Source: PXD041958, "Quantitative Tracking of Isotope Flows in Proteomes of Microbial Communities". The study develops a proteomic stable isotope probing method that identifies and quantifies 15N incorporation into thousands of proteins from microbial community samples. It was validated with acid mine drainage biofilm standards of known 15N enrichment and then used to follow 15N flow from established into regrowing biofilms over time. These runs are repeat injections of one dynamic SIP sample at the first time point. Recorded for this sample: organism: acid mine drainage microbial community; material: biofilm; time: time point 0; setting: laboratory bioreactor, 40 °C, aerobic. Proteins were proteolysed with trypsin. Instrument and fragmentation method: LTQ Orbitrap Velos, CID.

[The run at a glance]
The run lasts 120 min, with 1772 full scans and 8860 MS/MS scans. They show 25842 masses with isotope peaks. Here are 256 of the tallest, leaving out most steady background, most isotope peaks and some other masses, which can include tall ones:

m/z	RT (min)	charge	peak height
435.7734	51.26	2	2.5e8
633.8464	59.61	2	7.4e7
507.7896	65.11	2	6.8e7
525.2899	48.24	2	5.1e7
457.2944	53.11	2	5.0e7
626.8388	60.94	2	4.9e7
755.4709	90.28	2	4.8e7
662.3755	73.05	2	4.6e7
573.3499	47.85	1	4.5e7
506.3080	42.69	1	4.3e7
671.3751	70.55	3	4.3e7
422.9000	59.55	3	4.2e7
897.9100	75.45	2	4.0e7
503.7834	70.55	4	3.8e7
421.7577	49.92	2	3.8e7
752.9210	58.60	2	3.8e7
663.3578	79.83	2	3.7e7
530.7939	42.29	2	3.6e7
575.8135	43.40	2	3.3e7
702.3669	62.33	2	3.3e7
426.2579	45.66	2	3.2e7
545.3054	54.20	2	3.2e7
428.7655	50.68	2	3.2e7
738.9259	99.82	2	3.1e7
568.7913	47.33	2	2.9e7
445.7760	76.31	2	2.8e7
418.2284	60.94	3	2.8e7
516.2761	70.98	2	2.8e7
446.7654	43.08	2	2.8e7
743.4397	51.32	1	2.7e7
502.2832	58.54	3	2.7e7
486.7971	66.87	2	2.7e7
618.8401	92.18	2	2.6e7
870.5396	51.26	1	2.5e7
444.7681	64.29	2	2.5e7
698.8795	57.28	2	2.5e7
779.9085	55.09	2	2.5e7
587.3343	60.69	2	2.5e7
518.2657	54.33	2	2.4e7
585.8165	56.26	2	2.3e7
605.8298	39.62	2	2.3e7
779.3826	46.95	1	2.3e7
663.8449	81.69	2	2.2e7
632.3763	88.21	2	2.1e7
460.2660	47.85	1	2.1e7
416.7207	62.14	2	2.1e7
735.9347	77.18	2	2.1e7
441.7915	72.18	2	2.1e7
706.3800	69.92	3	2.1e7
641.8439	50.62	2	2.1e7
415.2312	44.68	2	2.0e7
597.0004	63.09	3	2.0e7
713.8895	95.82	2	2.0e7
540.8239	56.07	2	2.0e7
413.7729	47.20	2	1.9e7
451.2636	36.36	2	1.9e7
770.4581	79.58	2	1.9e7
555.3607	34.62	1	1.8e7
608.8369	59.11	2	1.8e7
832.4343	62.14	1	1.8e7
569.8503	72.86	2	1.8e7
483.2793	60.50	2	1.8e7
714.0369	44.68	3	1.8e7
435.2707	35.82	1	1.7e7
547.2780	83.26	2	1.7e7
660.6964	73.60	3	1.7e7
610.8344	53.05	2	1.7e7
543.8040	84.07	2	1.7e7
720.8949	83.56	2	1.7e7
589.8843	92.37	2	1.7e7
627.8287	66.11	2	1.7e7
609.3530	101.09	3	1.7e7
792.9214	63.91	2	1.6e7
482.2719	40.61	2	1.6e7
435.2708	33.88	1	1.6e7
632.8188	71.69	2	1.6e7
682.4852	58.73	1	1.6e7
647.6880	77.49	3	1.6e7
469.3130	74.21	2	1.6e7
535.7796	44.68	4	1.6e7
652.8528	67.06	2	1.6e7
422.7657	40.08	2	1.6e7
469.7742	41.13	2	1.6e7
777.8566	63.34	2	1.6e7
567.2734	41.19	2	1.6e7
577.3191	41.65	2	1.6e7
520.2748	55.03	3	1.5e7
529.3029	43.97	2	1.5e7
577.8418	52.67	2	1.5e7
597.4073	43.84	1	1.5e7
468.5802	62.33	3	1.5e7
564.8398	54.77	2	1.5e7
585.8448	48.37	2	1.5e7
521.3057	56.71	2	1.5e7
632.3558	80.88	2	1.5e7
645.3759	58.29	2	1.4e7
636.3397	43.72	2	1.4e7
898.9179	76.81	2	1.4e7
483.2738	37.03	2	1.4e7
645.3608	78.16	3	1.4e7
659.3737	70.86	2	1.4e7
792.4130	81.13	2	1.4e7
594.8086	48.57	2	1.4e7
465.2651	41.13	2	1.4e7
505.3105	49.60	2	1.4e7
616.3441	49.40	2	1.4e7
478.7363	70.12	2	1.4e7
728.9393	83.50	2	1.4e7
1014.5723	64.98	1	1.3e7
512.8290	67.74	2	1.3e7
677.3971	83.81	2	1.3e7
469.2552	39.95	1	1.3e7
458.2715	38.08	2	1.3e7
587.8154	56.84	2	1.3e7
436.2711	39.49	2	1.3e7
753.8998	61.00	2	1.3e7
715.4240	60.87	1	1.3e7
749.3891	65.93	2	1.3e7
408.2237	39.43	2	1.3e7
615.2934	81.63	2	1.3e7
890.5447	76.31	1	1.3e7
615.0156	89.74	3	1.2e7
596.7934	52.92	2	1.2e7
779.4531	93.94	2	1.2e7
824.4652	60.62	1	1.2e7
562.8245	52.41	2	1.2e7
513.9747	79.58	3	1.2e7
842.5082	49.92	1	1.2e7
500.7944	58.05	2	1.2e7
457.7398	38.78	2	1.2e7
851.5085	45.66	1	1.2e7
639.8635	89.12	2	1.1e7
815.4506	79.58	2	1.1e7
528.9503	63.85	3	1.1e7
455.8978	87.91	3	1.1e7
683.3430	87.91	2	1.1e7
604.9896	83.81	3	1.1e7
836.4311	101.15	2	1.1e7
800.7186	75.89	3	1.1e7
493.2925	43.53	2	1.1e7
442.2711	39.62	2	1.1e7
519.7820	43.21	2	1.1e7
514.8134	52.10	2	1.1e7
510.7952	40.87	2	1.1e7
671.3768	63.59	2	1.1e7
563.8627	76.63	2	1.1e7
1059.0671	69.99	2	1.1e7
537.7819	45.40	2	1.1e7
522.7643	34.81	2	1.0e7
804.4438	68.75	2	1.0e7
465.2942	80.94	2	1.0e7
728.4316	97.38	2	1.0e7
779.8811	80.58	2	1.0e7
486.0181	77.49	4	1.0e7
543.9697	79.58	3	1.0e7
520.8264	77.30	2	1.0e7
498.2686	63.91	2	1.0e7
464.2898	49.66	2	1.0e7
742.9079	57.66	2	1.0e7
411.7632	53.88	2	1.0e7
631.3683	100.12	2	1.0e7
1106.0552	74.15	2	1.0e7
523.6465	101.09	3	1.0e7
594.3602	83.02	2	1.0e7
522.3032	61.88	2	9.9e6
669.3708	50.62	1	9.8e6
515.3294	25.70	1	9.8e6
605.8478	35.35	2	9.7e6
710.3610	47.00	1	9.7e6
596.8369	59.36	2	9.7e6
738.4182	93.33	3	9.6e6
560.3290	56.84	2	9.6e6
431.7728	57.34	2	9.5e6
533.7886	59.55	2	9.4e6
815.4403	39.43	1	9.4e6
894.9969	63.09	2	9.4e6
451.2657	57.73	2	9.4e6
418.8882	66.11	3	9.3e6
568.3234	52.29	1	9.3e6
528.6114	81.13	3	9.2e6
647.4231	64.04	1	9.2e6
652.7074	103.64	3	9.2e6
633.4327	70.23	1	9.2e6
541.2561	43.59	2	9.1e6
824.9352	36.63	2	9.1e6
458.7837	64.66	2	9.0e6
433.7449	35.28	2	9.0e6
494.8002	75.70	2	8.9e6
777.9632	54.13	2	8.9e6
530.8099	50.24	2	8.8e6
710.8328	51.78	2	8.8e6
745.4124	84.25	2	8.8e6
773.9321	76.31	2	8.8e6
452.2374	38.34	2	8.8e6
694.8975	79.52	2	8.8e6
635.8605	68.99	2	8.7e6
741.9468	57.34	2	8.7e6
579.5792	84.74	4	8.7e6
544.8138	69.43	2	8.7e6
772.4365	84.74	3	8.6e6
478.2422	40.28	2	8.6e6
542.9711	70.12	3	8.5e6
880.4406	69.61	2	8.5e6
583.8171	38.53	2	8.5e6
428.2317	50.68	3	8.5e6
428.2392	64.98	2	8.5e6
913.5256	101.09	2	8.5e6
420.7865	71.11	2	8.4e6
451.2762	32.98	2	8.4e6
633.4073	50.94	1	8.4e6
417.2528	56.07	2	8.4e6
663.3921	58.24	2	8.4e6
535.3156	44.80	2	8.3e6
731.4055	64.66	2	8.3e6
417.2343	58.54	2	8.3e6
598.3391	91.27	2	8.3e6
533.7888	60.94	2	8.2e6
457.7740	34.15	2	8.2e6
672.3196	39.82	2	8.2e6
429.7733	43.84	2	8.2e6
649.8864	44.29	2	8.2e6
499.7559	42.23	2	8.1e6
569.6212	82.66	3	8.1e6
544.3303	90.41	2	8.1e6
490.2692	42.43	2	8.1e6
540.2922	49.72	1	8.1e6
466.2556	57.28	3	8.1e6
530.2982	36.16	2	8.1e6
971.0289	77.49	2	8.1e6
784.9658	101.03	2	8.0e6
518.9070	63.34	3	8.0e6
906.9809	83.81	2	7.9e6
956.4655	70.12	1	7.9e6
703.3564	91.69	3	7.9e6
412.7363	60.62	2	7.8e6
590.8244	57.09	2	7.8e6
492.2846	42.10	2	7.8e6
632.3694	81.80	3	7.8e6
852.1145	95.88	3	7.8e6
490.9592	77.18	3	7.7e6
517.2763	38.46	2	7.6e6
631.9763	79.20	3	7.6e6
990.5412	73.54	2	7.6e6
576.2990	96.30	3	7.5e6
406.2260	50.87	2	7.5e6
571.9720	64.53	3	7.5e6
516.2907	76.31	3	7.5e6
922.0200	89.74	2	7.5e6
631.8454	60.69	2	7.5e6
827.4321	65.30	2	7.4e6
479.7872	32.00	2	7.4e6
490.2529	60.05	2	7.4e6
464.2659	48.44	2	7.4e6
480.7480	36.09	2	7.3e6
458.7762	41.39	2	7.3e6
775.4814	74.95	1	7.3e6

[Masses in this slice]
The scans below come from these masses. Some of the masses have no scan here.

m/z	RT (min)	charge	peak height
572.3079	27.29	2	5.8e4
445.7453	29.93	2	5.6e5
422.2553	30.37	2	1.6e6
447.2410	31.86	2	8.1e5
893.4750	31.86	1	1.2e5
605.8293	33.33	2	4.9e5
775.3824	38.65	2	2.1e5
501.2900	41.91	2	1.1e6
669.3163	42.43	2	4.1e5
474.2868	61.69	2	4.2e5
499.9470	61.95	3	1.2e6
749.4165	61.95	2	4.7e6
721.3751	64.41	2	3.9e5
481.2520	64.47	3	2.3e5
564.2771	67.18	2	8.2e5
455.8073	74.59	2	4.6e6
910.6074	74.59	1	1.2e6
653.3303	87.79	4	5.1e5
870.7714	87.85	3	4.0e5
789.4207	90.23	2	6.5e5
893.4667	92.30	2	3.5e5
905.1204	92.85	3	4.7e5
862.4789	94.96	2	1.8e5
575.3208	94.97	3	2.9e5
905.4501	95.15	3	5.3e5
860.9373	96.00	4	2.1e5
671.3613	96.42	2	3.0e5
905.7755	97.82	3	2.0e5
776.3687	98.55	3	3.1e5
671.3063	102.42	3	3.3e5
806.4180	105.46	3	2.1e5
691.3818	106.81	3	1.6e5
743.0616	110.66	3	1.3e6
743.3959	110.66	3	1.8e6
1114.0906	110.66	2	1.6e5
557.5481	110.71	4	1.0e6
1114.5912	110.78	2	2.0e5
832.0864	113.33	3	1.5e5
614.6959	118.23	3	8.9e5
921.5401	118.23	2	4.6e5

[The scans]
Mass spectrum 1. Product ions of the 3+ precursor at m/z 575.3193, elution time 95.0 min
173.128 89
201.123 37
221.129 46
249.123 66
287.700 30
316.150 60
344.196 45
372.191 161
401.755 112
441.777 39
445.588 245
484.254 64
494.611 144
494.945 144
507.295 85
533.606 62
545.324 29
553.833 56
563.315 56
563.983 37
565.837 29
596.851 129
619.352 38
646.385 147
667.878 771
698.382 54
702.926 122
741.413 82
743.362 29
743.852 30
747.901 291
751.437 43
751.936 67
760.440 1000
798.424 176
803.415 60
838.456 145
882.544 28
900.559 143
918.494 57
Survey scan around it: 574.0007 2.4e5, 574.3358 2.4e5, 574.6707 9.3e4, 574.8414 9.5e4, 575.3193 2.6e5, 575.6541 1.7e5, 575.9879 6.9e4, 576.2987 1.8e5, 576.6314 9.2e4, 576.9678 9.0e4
Proposed peptides:
1. ELFPMTPLGIIN[Deamidated]HLK	low
Fragment ions: 553.833 is y10++, 619.352 is y11++, 667.878 is y12++, 445.588 is y12+++, 741.413 is y13++, 494.611 is y13+++, 545.324 is y10-NH3++, 372.191 is b3-H2O, 494.945 is y13+++ M+1

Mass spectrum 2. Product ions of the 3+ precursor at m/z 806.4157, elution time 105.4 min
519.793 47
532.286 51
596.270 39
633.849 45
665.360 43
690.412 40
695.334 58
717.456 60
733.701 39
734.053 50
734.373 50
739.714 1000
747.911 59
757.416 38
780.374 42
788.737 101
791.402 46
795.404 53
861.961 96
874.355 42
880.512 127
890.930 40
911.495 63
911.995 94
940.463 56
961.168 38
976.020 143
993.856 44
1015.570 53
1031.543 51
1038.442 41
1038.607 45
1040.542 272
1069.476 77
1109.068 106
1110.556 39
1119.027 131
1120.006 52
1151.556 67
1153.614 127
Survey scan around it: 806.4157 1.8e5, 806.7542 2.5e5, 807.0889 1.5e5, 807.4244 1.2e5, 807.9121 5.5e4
Proposed peptides:
1. SIHQ[Deamidated]EVLDDLLDSAYSEIIKK	very high
Fragment ions: 717.456 is y6, 880.512 is y7, 519.793 is y9++, 1153.614 is y10, 633.849 is y11++, 747.911 is y13++, 861.961 is y15++, 911.495 is y16++, 976.020 is y17++, 1040.542 is y18++, 1109.068 is y19++, 739.714 is y19+++, 596.270 is b5, 695.334 is b6, 1151.556 is b10, 1031.543 is y18-H2O++, 791.402 is b7-NH3, 911.995 is y16++ M+1

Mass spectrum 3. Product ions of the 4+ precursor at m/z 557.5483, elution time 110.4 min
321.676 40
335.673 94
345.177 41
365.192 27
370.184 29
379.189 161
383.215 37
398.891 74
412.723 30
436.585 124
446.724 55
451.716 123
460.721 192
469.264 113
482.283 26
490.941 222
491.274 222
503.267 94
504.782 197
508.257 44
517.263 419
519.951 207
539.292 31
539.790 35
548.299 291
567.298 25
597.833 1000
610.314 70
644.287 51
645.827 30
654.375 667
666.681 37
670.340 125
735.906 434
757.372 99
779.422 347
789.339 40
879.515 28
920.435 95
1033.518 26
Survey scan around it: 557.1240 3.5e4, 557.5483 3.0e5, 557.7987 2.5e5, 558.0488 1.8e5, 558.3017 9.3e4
Proposed peptides:
1. TKDPDISYIVSALDNLVAHR	very high
Fragment ions: 383.215 is y3, 482.283 is y4, 412.723 is y7++, 469.264 is y8++, 504.782 is y9++, 548.299 is y10++, 597.833 is y11++, 398.891 is y11+++, 654.375 is y12++, 436.585 is y12+++, 735.906 is y13++, 490.941 is y13+++, 779.422 is y14++, 519.951 is y14+++, 666.681 is y18+++, 345.177 is b3, 670.340 is b6, 335.673 is b6++, 757.372 is b7, 379.189 is b7++, 920.435 is b8, 460.721 is b8++, 1033.518 is b9, 517.263 is b9++, 610.314 is b11++, 645.827 is b12++, 539.292 is y10-H2O++, 539.790 is y10-NH3++, 370.184 is b7-H2O++, 451.716 is b8-H2O++, 508.257 is b9-H2O++, 491.274 is y13+++ M+1

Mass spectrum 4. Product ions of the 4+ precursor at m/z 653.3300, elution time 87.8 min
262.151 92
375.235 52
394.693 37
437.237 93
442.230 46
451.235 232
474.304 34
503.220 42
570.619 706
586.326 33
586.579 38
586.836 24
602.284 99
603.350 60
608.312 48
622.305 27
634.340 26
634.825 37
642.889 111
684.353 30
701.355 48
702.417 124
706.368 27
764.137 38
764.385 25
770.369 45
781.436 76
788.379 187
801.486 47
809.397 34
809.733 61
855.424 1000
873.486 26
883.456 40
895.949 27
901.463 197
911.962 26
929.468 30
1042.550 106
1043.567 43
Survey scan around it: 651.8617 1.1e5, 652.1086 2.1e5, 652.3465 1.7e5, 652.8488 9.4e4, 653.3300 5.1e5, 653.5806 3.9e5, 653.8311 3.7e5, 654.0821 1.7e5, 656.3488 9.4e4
Proposed peptides:
1. EKASDVSAIPNMVENVTAYYRPR	low
Fragment ions: 634.825 is y10++, 684.353 is y11++, 855.424 is y14++, 570.619 is y14+++, 911.962 is y15++, 608.312 is y15+++, 788.379 is b8, 394.693 is b8++, 901.463 is b9, 451.235 is b9++, 622.305 is b12++, 770.369 is b8-H2O, 883.456 is b9-H2O, 442.230 is b9-H2O++

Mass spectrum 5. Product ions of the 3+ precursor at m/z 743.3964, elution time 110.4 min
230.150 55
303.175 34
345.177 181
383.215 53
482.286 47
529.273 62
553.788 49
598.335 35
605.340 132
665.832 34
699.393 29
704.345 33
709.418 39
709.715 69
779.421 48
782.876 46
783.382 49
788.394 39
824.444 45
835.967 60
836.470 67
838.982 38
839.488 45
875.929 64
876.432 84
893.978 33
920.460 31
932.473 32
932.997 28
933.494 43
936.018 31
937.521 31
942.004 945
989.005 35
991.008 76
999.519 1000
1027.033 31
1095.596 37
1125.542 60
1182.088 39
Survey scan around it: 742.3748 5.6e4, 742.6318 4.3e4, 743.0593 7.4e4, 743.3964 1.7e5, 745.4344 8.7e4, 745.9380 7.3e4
Proposed peptides:
1. TKDPDISYIVSALDNLVAHR selected as M+1	very high
Fragment ions: 383.215 is y3, 482.286 is y4, 709.418 is y6, 824.444 is y7, 937.521 is y8, 1095.596 is y10, 779.421 is y14++, 835.967 is y15++, 942.004 is y17++, 999.519 is y18++, 230.150 is b2, 345.177 is b3, 1027.033 is b19++, 932.997 is y17-H2O++, 933.494 is y17-NH3++, 991.008 is y18-NH3++, 836.470 is y15++ M+1

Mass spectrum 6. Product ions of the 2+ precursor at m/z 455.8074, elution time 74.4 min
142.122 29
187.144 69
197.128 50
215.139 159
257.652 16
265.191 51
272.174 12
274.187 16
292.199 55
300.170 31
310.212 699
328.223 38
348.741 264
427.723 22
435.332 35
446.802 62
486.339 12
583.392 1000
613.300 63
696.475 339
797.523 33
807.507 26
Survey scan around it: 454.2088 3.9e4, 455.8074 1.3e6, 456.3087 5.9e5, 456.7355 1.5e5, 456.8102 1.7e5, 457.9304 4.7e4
Proposed peptides:
1. ITIPLVVR	very high
Fragment ions: 274.187 is y2, 486.339 is y4, 583.392 is y5, 292.199 is y5++, 696.475 is y6, 348.741 is y6++, 797.523 is y7, 215.139 is b2, 328.223 is b3, 197.128 is b2-H2O, 310.212 is b3-H2O, 187.144 is a2, 446.802 is prec-H2O++

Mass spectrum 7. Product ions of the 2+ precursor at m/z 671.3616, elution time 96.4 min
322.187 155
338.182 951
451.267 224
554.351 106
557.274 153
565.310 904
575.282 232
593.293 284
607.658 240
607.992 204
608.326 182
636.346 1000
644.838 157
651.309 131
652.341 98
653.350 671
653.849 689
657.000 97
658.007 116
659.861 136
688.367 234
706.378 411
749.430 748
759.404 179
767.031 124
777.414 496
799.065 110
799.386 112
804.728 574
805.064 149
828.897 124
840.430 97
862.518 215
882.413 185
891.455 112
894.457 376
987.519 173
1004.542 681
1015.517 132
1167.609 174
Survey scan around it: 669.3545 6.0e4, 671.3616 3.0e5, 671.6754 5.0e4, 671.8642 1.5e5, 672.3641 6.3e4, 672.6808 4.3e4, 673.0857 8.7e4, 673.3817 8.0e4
Proposed peptides:
1. GSFSTLLANLYR	very high
Fragment ions: 338.182 is y2, 451.267 is y3, 565.310 is y4, 636.346 is y5, 749.430 is y6, 862.518 is y7, 593.293 is b6, 706.378 is b7, 777.414 is b8, 891.455 is b9, 1004.542 is b10, 1167.609 is b11, 575.282 is b6-H2O, 688.367 is b7-H2O, 759.404 is b8-H2O, 987.519 is b10-NH3

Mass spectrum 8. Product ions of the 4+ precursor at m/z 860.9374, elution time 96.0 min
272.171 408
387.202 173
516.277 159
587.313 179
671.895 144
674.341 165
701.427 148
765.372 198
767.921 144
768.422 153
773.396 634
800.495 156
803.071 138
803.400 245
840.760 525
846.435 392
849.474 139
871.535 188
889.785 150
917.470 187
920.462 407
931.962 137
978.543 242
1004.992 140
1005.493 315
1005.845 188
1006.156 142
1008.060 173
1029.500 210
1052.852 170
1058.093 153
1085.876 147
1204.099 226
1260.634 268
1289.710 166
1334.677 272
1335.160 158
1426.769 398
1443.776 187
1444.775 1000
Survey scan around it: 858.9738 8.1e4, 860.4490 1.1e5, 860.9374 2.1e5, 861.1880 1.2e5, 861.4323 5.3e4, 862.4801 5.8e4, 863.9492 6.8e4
Proposed peptides:
1. IAVAALNPHAGESSLFGDEEERIIFPAVMEAR selected as M+1	high
Fragment ions: 773.396 is y7, 387.202 is y7++, 920.462 is y8, 1005.493 is y27+++, 1052.852 is y29+++, 1085.876 is y30+++, 1004.992 is b20++, 765.372 is b22+++, 1204.099 is b23++, 803.071 is b23+++, 1260.634 is b24++, 840.760 is b24+++, 889.785 is b25+++, 803.400 is b23+++ M+1

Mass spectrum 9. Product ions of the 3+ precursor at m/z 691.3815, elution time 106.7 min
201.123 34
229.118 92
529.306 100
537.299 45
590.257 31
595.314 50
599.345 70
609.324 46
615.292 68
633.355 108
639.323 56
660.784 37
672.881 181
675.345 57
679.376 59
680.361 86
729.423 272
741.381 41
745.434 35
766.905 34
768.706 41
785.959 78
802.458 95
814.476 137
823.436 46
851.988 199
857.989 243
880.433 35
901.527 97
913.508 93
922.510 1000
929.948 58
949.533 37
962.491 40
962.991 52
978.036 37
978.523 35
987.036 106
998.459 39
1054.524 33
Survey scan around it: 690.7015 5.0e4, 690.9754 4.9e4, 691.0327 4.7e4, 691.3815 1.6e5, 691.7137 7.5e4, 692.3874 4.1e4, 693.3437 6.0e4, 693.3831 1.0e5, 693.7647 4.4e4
Proposed peptides:
1. VEESGILFIDEIDKVIPR	high
Fragment ions: 599.345 is y10++, 672.881 is y11++, 729.423 is y12++, 785.959 is y13++, 814.476 is y14++, 857.989 is y15++, 922.510 is y16++, 987.036 is y17++, 229.118 is b2, 615.292 is b6, 913.508 is y16-H2O++, 978.036 is y17-H2O++, 978.523 is y17-NH3++, 201.123 is a2

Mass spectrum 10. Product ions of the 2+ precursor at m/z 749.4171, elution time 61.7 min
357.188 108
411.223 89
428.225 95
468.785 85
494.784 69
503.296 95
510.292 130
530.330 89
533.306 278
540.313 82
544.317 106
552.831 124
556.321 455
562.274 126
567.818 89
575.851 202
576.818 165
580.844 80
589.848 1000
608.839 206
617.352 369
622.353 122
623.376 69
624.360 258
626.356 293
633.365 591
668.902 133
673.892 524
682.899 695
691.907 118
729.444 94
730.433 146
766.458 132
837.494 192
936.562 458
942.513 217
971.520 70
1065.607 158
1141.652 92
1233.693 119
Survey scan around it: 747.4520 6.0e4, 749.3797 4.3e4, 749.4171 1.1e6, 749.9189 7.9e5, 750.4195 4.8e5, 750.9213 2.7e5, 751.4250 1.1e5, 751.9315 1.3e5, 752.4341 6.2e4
Proposed peptides:
1. RAEAKPLAVEISVD	very high
Fragment ions: 562.274 is y5, 942.513 is y9, 1141.652 is y11, 357.188 is b3, 428.225 is b4, 556.321 is b5, 766.458 is b7, 837.494 is b8, 936.562 is b9, 468.785 is b9++, 1065.607 is b10, 533.306 is b10++, 589.848 is b11++, 633.365 is b12++, 682.899 is b13++, 580.844 is b11-H2O++, 624.360 is b12-H2O++, 673.892 is b13-H2O++, 510.292 is int PLAVE, 623.376 is int PLAVEI

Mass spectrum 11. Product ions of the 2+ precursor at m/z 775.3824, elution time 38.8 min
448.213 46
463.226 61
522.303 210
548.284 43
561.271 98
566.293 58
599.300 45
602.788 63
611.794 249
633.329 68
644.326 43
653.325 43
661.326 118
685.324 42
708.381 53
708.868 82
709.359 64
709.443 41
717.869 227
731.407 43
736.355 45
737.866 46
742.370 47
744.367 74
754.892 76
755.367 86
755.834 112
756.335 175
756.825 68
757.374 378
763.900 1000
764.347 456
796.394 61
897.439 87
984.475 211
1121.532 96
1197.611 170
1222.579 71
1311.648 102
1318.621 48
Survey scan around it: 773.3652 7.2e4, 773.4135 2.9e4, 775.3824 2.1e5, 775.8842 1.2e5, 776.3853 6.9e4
Proposed peptides:
1. HTNPEINEGGASPVK	low
Fragment ions: 1197.611 is y12, 599.300 is y12++, 1311.648 is y13

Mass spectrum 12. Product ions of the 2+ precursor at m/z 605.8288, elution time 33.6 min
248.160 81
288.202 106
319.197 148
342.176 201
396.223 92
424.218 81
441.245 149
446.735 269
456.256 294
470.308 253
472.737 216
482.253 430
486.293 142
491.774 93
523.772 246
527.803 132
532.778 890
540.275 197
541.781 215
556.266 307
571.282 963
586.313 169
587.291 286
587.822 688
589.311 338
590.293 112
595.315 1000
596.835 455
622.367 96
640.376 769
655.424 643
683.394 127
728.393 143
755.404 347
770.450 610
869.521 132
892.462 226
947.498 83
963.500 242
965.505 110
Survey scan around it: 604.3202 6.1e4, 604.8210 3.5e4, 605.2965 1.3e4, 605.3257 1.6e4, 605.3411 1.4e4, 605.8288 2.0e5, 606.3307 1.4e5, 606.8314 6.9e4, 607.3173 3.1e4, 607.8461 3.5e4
Proposed peptides:
1. ARVEDALHATK	very high
Fragment ions: 248.160 is y2, 319.197 is y3, 640.376 is y6, 456.256 is b4, 571.282 is b5, 755.404 is b7, 892.462 is b8, 446.735 is b8++, 963.500 is b9, 482.253 is b9++, 532.778 is b10++, 622.367 is y6-H2O, 965.505 is y9-H2O, 523.772 is b10-H2O++

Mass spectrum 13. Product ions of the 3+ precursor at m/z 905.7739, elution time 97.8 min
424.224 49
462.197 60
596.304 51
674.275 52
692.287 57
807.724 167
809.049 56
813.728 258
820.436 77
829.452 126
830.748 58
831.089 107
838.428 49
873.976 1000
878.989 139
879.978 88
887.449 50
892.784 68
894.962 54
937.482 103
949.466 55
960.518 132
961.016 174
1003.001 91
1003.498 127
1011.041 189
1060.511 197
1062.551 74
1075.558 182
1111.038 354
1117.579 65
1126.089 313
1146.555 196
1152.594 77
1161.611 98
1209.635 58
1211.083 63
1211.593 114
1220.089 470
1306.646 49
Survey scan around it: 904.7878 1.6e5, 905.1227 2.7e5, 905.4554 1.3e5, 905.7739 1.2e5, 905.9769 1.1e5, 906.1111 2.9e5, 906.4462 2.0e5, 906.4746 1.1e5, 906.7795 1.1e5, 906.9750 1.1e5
Proposed peptides:
1. YIFATDMN[Deamidated]DAVNQ[Deamidated]FVEKEPGVVVK	low
2. YIFATDMN[Deamidated]DAVN[Deamidated]QFVEKEPGVVVK	very low
3. YIFATDMNDAVN[Deamidated]Q[Deamidated]FVEKEPGVVVK	very low
Localization is not certain.
Fragment ions for the leading candidate: 937.482 is y17++, 1003.001 is y18++, 1060.511 is y19++, 1111.038 is y20++, 1146.555 is y21++, 1220.089 is y22++, 813.728 is y22+++, 424.224 is b3, 596.304 is b5, 1211.083 is y22-H2O++, 1003.498 is y18++ M+1, 1211.593 is y22-H2O++ M+1

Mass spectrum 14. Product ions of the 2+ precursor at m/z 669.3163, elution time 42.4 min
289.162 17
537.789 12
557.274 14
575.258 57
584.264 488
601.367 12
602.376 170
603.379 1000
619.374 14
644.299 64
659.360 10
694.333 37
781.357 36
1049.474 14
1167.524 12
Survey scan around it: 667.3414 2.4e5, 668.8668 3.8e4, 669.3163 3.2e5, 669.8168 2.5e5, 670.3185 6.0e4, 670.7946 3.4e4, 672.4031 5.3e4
Proposed peptides:
1. GIPTGMHPEQ[Deamidated]NR	high
Fragment ions: 289.162 is y2, 644.299 is y5, 781.357 is y6, 1167.524 is y10, 584.264 is y10++, 557.274 is b6, 694.333 is b7, 1049.474 is b10, 575.258 is y10-H2O++

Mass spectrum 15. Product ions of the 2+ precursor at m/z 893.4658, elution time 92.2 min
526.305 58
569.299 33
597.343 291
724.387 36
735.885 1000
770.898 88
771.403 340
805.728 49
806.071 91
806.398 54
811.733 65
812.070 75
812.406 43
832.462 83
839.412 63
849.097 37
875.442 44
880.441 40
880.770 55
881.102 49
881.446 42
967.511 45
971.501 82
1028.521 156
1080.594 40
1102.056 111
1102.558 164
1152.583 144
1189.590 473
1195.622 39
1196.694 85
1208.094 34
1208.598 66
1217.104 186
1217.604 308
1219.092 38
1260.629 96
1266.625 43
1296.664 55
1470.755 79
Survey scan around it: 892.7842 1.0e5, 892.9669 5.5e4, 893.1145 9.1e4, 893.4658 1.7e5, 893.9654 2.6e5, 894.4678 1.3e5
Proposed peptides:
1. MLAPIAPFTTEYIYR	high
Fragment ions: 1189.590 is y9, 1260.629 is y10, 1470.755 is y12, 735.885 is y12++, 771.403 is y13++, 526.305 is b5, 597.343 is b6

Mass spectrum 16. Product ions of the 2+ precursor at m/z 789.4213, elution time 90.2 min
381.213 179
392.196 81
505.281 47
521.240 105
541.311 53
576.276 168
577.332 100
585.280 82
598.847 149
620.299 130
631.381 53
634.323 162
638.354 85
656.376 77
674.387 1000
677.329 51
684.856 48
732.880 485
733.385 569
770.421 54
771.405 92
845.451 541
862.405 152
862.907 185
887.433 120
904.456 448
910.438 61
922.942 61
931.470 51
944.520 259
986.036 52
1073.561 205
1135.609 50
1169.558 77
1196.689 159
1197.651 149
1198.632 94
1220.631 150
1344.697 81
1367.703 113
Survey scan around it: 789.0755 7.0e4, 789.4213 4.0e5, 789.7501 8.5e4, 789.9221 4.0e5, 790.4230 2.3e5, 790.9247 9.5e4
Proposed peptides:
1. IPFFQ[Deamidated]VGNPPVFSK	very high
Fragment ions: 381.213 is y3, 577.332 is y5, 674.387 is y6, 845.451 is y8, 944.520 is y9, 1073.561 is y10, 1220.631 is y11, 1367.703 is y12, 732.880 is y13++, 505.281 is b4, 634.323 is b5, 733.385 is b6, 904.456 is b8, 1344.697 is b12, 656.376 is y6-H2O, 770.421 is y7-H2O, 771.405 is y7-NH3, 887.433 is b8-NH3, 392.196 is int PFF, 521.240 is int PFFQ[Deamidated], 677.329 is int PFFQ[Deamidated]VG

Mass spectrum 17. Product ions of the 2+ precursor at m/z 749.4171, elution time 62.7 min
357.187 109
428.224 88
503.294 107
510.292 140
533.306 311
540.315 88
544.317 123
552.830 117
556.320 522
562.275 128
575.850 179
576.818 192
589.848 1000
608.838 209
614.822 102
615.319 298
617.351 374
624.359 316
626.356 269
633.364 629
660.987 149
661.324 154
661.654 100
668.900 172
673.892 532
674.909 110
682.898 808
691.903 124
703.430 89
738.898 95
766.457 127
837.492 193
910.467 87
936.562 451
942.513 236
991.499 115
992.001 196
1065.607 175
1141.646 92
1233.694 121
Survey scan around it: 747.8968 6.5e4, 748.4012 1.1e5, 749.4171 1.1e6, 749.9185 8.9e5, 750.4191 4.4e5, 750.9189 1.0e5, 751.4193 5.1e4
The same precursor as scan 10. The peaks in common include scan 10's b10, b10++, b11++, b12++, b13++, y5, y9 and y11.
Proposed peptides:
1. RAEAKPLAVEISVD	very high
Fragment ions: 562.275 is y5, 942.513 is y9, 1141.646 is y11, 357.187 is b3, 428.224 is b4, 556.320 is b5, 766.457 is b7, 837.492 is b8, 936.562 is b9, 1065.607 is b10, 533.306 is b10++, 589.848 is b11++, 633.364 is b12++, 682.898 is b13++, 624.359 is b12-H2O++, 673.892 is b13-H2O++, 510.292 is int PLAVE

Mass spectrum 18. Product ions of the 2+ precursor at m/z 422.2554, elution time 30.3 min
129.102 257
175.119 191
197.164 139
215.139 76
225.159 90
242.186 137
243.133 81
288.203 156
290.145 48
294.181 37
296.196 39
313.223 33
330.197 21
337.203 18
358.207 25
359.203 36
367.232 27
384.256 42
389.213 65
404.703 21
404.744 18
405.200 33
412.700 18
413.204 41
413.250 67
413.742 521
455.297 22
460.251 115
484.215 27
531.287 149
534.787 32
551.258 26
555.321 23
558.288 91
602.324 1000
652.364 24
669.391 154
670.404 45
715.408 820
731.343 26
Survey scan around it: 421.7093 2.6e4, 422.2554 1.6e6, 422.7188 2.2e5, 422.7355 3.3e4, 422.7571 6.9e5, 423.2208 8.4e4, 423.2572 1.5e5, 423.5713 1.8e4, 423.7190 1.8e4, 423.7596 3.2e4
Proposed peptides:
1. KIAAAVDR	very high
Fragment ions: 175.119 is y1, 290.145 is y2, 389.213 is y3, 460.251 is y4, 531.287 is y5, 602.324 is y6, 715.408 is y7, 358.207 is y7++, 242.186 is b2, 313.223 is b3, 384.256 is b4, 455.297 is b5, 669.391 is b7, 225.159 is b2-NH3, 296.196 is b3-NH3, 367.232 is b4-NH3, 652.364 is b7-NH3, 413.250 is prec-H2O++, 413.742 is prec-NH3++

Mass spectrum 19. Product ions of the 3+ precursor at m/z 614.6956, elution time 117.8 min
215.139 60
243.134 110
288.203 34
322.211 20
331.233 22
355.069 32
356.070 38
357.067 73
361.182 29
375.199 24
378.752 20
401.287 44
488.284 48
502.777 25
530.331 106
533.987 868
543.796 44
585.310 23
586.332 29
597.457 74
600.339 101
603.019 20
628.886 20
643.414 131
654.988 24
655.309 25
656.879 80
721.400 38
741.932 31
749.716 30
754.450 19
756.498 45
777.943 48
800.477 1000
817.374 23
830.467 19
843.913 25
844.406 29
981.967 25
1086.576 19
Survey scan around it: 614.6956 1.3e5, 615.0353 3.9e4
Proposed peptides:
1. LQ[Deamidated]PFVSAKDVILELLR	high
Fragment ions: 288.203 is y2, 401.287 is y3, 530.331 is y4, 643.414 is y5, 322.211 is y5++, 756.498 is y6, 378.752 is y6++, 628.886 is y11++, 800.477 is y14++, 533.987 is y14+++, 243.134 is b2, 1086.576 is b10, 543.796 is b10++, 600.339 is b11++, 656.879 is b12++, 721.400 is b13++, 777.943 is b14++, 215.139 is a2

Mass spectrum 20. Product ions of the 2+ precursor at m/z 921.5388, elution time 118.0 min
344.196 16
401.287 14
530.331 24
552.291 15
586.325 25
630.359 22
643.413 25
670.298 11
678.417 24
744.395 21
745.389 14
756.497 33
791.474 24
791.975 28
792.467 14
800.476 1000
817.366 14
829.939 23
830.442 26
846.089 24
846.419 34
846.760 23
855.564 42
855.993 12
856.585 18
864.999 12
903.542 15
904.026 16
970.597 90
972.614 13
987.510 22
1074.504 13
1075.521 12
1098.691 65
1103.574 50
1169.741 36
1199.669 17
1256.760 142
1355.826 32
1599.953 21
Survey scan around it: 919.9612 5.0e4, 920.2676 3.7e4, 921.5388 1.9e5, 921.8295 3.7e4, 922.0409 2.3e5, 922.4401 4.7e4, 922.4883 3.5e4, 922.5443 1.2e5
Same neutral mass as scan 19, at another charge and at about the same time. The peaks in common include scan 19's y3, y4, y5, y6 and y14++.
Proposed peptides:
1. LQ[Deamidated]PFVSAKDVILELLR	very high
Fragment ions: 401.287 is y3, 530.331 is y4, 643.413 is y5, 756.497 is y6, 855.564 is y7, 970.597 is y8, 1098.691 is y9, 1256.760 is y11, 1355.826 is y12, 678.417 is y12++, 1599.953 is y14, 800.476 is y14++, 864.999 is y15++, 586.325 is b5, 744.395 is b7, 987.510 is b9, 1199.669 is b11, 791.474 is y14-H2O++, 855.993 is y15-H2O++, 344.196 is int PFV, 630.359 is int PFVSAK, 791.975 is y14-H2O++ M+1

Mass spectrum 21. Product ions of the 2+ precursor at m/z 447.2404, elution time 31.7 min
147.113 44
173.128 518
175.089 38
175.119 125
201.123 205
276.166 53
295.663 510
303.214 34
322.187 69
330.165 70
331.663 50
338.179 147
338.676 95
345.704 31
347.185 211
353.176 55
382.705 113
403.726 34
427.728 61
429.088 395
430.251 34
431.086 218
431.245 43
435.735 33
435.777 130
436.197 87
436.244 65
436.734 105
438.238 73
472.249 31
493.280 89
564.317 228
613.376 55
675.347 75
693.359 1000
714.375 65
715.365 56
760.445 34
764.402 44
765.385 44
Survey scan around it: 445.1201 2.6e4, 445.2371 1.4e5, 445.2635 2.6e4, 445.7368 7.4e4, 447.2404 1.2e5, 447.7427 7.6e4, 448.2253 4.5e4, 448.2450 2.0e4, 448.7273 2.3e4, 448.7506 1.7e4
Proposed peptides:
1. SIEASMKK	very high
Fragment ions: 147.113 is y1, 493.280 is y4, 564.317 is y5, 693.359 is y6, 347.185 is y6++, 403.726 is y7++, 201.123 is b2, 330.165 is b3, 675.347 is y6-H2O, 338.179 is y6-H2O++, 173.128 is a2, 438.238 is prec-H2O++

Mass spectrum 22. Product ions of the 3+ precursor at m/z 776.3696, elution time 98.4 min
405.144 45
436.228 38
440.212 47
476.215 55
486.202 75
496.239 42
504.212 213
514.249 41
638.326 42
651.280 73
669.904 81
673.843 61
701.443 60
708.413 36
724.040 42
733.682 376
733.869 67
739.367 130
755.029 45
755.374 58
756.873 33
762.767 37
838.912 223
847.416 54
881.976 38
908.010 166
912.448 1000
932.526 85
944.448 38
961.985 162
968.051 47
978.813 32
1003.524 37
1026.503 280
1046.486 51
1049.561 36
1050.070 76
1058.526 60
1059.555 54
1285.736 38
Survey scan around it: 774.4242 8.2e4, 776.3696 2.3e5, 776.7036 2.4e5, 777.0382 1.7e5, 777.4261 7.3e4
Proposed peptides:
1. GAM[Oxidation]EVFQAMAMQLEQ[Deamidated]GGLSRR	low
2. GAM[Oxidation]EVFQAMAMQ[Deamidated]LEQGGLSRR	low
Localization is not certain.
Fragment ions for the leading candidate: 638.326 is y11++, 673.843 is y12++, 739.367 is y13++, 838.912 is y15++, 912.448 is y16++, 961.985 is y17++, 1026.503 is y18++, 733.682 is y19+++, 405.144 is b4, 504.212 is b5, 651.280 is b6, 440.212 is b5-CH4SO, 486.202 is b5-H2O, 476.215 is a5

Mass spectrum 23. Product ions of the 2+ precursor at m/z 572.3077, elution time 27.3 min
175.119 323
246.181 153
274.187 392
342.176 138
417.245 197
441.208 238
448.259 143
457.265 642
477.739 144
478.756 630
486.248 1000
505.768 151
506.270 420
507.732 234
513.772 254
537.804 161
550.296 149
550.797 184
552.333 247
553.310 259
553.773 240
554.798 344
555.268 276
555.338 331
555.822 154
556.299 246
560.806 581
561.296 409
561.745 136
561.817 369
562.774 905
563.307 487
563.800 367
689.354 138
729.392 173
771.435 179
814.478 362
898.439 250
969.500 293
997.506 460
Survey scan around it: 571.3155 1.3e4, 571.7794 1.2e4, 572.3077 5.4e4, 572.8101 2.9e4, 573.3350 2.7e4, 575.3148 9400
Proposed peptides: no confident match

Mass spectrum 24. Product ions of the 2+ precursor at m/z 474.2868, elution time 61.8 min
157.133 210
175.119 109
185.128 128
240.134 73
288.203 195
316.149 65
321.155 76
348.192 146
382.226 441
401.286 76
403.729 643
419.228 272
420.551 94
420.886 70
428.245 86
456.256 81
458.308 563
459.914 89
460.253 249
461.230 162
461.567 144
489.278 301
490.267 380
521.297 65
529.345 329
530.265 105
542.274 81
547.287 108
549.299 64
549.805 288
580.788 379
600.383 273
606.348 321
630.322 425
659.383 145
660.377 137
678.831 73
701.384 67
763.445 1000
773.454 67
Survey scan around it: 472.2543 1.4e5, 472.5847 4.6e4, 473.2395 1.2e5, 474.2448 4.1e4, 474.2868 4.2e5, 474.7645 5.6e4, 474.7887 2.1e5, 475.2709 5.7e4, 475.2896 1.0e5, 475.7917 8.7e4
Proposed peptides:
1. AIYAAGIIR	very high
Fragment ions: 175.119 is y1, 288.203 is y2, 401.286 is y3, 458.308 is y4, 529.345 is y5, 600.383 is y6, 763.445 is y7, 382.226 is y7++, 185.128 is b2, 348.192 is b3, 419.228 is b4, 490.267 is b5, 547.287 is b6, 660.377 is b7, 773.454 is b8, 157.133 is a2

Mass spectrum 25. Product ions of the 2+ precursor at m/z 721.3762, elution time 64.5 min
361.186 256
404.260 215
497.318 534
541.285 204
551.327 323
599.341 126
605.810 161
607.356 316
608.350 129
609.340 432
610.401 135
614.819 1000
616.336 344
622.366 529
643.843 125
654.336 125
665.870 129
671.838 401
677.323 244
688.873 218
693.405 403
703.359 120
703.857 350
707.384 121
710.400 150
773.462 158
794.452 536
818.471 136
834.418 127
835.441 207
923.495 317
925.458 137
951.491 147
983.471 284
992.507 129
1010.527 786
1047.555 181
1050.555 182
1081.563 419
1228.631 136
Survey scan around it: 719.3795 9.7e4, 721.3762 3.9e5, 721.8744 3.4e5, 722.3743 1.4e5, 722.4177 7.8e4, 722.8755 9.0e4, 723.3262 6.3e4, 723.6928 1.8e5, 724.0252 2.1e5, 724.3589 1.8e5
Proposed peptides:
1. VNFASETAAFTKR	very high
Fragment ions: 404.260 is y3, 551.327 is y4, 622.366 is y5, 693.405 is y6, 794.452 is y7, 923.495 is y8, 1010.527 is y9, 1081.563 is y10, 541.285 is y10++, 1228.631 is y11, 614.819 is y11++, 671.838 is y12++, 361.186 is b3, 992.507 is y9-H2O, 605.810 is y11-H2O++

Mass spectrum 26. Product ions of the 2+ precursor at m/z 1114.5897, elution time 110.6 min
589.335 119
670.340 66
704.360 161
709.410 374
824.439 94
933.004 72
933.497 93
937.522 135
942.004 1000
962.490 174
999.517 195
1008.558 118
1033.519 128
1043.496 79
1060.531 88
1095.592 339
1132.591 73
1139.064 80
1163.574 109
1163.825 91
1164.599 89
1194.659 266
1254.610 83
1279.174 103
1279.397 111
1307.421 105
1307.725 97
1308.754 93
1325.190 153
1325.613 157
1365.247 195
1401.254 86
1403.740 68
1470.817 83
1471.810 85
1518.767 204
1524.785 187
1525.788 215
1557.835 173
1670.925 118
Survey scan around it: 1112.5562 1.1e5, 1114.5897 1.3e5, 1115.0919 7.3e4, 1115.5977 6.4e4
Proposed peptides:
1. TKDPDISYIVSALDNLVAHR selected as M+1	very high
Fragment ions: 709.410 is y6, 824.439 is y7, 937.522 is y8, 1008.558 is y9, 1095.592 is y10, 1194.659 is y11, 1470.817 is y13, 1557.835 is y14, 1670.925 is y15, 942.004 is y17++, 999.517 is y18++, 670.340 is b6, 1033.519 is b9, 1132.591 is b10, 1403.740 is b13, 1518.767 is b14, 933.004 is y17-H2O++, 933.497 is y17-NH3++, 1471.810 is y13 M+1

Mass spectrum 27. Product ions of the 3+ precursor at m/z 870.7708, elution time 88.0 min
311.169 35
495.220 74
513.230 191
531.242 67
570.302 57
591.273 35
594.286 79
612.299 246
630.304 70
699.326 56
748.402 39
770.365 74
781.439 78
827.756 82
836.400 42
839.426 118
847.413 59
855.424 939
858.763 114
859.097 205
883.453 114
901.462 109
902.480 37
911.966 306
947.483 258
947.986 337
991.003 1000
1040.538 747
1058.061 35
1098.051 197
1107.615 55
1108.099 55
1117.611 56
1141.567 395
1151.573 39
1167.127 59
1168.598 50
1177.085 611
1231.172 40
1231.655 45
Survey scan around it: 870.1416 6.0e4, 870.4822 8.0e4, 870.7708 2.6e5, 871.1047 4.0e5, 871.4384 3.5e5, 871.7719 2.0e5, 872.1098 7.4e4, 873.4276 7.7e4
Proposed peptides:
1. EKASDVSAIPNMVENVTAYYRPR	high
Fragment ions: 570.302 is y9++, 855.424 is y14++, 911.966 is y15++, 947.483 is y16++, 991.003 is y17++, 1040.538 is y18++, 1098.051 is y19++, 1141.567 is y20++, 1177.085 is y21++, 827.756 is y22+++, 531.242 is b5, 630.304 is b6, 901.462 is b9, 311.169 is b3-H2O, 513.230 is b5-H2O, 612.299 is b6-H2O, 699.326 is b7-H2O, 770.365 is b8-H2O, 883.453 is b9-H2O, 947.986 is y16++ M+1

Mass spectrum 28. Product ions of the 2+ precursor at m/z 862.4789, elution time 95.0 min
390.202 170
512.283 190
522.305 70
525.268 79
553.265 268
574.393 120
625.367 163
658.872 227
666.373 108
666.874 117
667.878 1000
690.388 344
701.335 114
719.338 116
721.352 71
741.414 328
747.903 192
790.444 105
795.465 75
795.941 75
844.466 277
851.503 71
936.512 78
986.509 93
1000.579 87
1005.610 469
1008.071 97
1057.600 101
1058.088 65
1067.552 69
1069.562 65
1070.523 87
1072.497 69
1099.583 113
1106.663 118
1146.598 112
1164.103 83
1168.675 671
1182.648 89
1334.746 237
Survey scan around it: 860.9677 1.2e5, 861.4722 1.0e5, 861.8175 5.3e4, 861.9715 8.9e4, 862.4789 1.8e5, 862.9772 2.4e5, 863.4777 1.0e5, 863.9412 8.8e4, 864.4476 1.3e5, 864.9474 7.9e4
Proposed peptides:
1. ELFPMTPLGIIN[Deamidated]HLK	high
Fragment ions: 512.283 is y4, 625.367 is y5, 795.465 is y7, 1005.610 is y9, 1106.663 is y10, 1334.746 is y12, 667.878 is y12++, 741.414 is y13++, 390.202 is b3, 719.338 is b6, 986.509 is b9, 1099.583 is b10, 658.872 is y12-H2O++, 701.335 is b6-H2O

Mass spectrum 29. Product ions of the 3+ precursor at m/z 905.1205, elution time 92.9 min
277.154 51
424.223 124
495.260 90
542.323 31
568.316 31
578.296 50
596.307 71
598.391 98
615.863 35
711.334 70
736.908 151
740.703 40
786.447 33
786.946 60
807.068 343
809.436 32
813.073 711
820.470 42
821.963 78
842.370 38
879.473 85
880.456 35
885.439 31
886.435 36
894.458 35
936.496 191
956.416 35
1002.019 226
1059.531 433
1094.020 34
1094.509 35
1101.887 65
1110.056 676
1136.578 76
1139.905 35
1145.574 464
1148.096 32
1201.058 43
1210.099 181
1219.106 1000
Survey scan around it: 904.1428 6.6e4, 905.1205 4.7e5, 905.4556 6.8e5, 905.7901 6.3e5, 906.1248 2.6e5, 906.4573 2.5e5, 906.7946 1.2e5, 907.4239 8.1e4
Proposed peptides:
1. YIFATDMNDAVNQFVEKEPGVVVK	very high
Fragment ions: 598.391 is y6, 542.323 is y10++, 615.863 is y11++, 736.908 is y13++, 786.447 is y14++, 821.963 is y15++, 879.473 is y16++, 936.496 is y17++, 1002.019 is y18++, 1059.531 is y19++, 1110.056 is y20++, 1145.574 is y21++, 1219.106 is y22++, 813.073 is y22+++, 277.154 is b2, 424.223 is b3, 495.260 is b4, 596.307 is b5, 711.334 is b6, 842.370 is b7, 956.416 is b8, 1136.578 is y21-H2O++, 1210.099 is y22-H2O++, 578.296 is b5-H2O, 568.316 is a5, 786.946 is y14++ M+1

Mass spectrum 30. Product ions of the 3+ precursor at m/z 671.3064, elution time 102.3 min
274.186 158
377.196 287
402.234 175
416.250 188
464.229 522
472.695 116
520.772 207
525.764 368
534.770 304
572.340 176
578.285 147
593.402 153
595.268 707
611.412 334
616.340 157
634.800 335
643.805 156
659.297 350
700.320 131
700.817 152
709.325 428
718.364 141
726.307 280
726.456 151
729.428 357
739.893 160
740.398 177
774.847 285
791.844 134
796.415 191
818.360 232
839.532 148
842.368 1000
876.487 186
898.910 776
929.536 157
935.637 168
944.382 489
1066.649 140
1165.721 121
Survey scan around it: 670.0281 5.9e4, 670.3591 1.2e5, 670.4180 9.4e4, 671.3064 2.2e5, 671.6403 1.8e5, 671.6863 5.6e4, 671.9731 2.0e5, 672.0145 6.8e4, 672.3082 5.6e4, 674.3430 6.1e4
Proposed peptides:
1. NTITTAEHTVSMMMSMAR	very high
Fragment ions: 377.196 is y3, 464.229 is y4, 595.268 is y5, 726.307 is y6, 944.382 is y8, 472.695 is y8++, 791.844 is y14++, 842.368 is y15++, 898.910 is y16++, 534.770 is b10++, 578.285 is b11++, 643.805 is b12++, 709.325 is b13++, 774.847 is b14++, 818.360 is b15++, 525.764 is b10-H2O++, 634.800 is b12-H2O++, 700.320 is b13-H2O++, 700.817 is b13-NH3++

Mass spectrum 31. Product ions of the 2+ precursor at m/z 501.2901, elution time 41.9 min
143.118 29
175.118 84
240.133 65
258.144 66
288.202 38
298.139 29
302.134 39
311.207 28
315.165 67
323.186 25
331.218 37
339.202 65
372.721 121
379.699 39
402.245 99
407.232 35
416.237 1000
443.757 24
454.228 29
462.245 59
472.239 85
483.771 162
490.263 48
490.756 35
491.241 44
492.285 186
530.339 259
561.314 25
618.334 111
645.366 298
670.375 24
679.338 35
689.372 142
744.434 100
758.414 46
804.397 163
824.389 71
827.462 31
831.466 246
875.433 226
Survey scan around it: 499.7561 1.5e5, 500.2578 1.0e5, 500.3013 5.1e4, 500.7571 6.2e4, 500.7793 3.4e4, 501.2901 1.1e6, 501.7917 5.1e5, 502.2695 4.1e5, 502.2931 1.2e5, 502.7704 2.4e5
Proposed peptides:
1. GISVDKNLR	very high
Fragment ions: 175.118 is y1, 288.202 is y2, 402.245 is y3, 530.339 is y4, 645.366 is y5, 323.186 is y5++, 744.434 is y6, 372.721 is y6++, 831.466 is y7, 416.237 is y7++, 258.144 is b3, 472.239 is b5, 827.462 is b8, 407.232 is y7-H2O++, 240.133 is b3-H2O, 339.202 is b4-H2O, 454.228 is b5-H2O, 143.118 is a2, 492.285 is prec-H2O++, 302.134 is int SVD

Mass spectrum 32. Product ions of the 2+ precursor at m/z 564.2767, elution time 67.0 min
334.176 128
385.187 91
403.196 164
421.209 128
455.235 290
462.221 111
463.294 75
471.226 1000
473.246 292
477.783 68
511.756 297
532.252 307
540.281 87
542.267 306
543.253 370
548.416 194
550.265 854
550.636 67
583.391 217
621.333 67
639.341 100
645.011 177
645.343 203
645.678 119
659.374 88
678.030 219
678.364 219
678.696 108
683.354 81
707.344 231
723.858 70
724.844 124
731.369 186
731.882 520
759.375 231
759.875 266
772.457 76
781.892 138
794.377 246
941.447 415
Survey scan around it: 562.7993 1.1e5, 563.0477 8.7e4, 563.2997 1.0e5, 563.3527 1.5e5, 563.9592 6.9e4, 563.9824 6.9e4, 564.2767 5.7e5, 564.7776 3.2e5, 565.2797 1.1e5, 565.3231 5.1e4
Proposed peptides:
1. SVFSFPGGSRS	high
Fragment ions: 707.344 is y7, 794.377 is y8, 941.447 is y9, 471.226 is y9++, 334.176 is b3, 421.209 is b4, 511.756 is b10++, 542.267 is y6-H2O, 543.253 is y6-NH3, 462.221 is y9-H2O++, 403.196 is b4-H2O, 550.265 is b5-H2O, 455.235 is int PGGSR

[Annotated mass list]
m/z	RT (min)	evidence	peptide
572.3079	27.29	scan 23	unknown
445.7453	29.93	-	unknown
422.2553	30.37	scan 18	KIAAAVDR
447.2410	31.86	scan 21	SIEASMKK
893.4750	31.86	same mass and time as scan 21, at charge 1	SIEASMKK
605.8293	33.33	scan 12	ARVEDALHATK
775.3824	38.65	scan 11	HTNPEINEGGASPVK (uncertain)
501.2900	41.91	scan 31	GISVDKNLR
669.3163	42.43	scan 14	GIPTGMHPEQ[Deamidated]NR
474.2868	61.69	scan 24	AIYAAGIIR
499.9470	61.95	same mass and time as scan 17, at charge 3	RAEAKPLAVEISVD
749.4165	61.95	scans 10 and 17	RAEAKPLAVEISVD
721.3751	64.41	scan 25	VNFASETAAFTKR
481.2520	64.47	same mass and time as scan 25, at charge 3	VNFASETAAFTKR
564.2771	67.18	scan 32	SVFSFPGGSRS
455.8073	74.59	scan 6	ITIPLVVR
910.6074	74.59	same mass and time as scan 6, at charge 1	ITIPLVVR
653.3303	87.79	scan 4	EKASDVSAIPNMVENVTAYYRPR (uncertain)
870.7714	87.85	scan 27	EKASDVSAIPNMVENVTAYYRPR
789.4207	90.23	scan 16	IPFFQ[Deamidated]VGNPPVFSK
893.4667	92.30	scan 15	MLAPIAPFTTEYIYR
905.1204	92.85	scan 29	YIFATDMNDAVNQFVEKEPGVVVK
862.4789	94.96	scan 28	ELFPMTPLGIIN[Deamidated]HLK
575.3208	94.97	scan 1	ELFPMTPLGIIN[Deamidated]HLK (uncertain)
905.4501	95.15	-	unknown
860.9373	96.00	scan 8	IAVAALNPHAGESSLFGDEEERIIFPAVMEAR selected as M+1
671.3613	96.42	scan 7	GSFSTLLANLYR
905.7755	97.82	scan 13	YIFATDMN[Deamidated]DAVNQ[Deamidated]FVEKEPGVVVK (site uncertain)
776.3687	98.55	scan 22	GAM[Oxidation]EVFQAMAMQLEQ[Deamidated]GGLSRR (site uncertain)
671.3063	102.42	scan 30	NTITTAEHTVSMMMSMAR
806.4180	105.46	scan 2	SIHQ[Deamidated]EVLDDLLDSAYSEIIKK
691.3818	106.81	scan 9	VEESGILFIDEIDKVIPR
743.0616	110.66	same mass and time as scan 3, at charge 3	TKDPDISYIVSALDNLVAHR
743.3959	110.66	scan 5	TKDPDISYIVSALDNLVAHR selected as M+1
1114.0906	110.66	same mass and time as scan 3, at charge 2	TKDPDISYIVSALDNLVAHR
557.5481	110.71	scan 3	TKDPDISYIVSALDNLVAHR
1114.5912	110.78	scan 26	TKDPDISYIVSALDNLVAHR selected as M+1
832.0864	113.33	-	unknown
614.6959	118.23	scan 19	LQ[Deamidated]PFVSAKDVILELLR
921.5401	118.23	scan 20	LQ[Deamidated]PFVSAKDVILELLR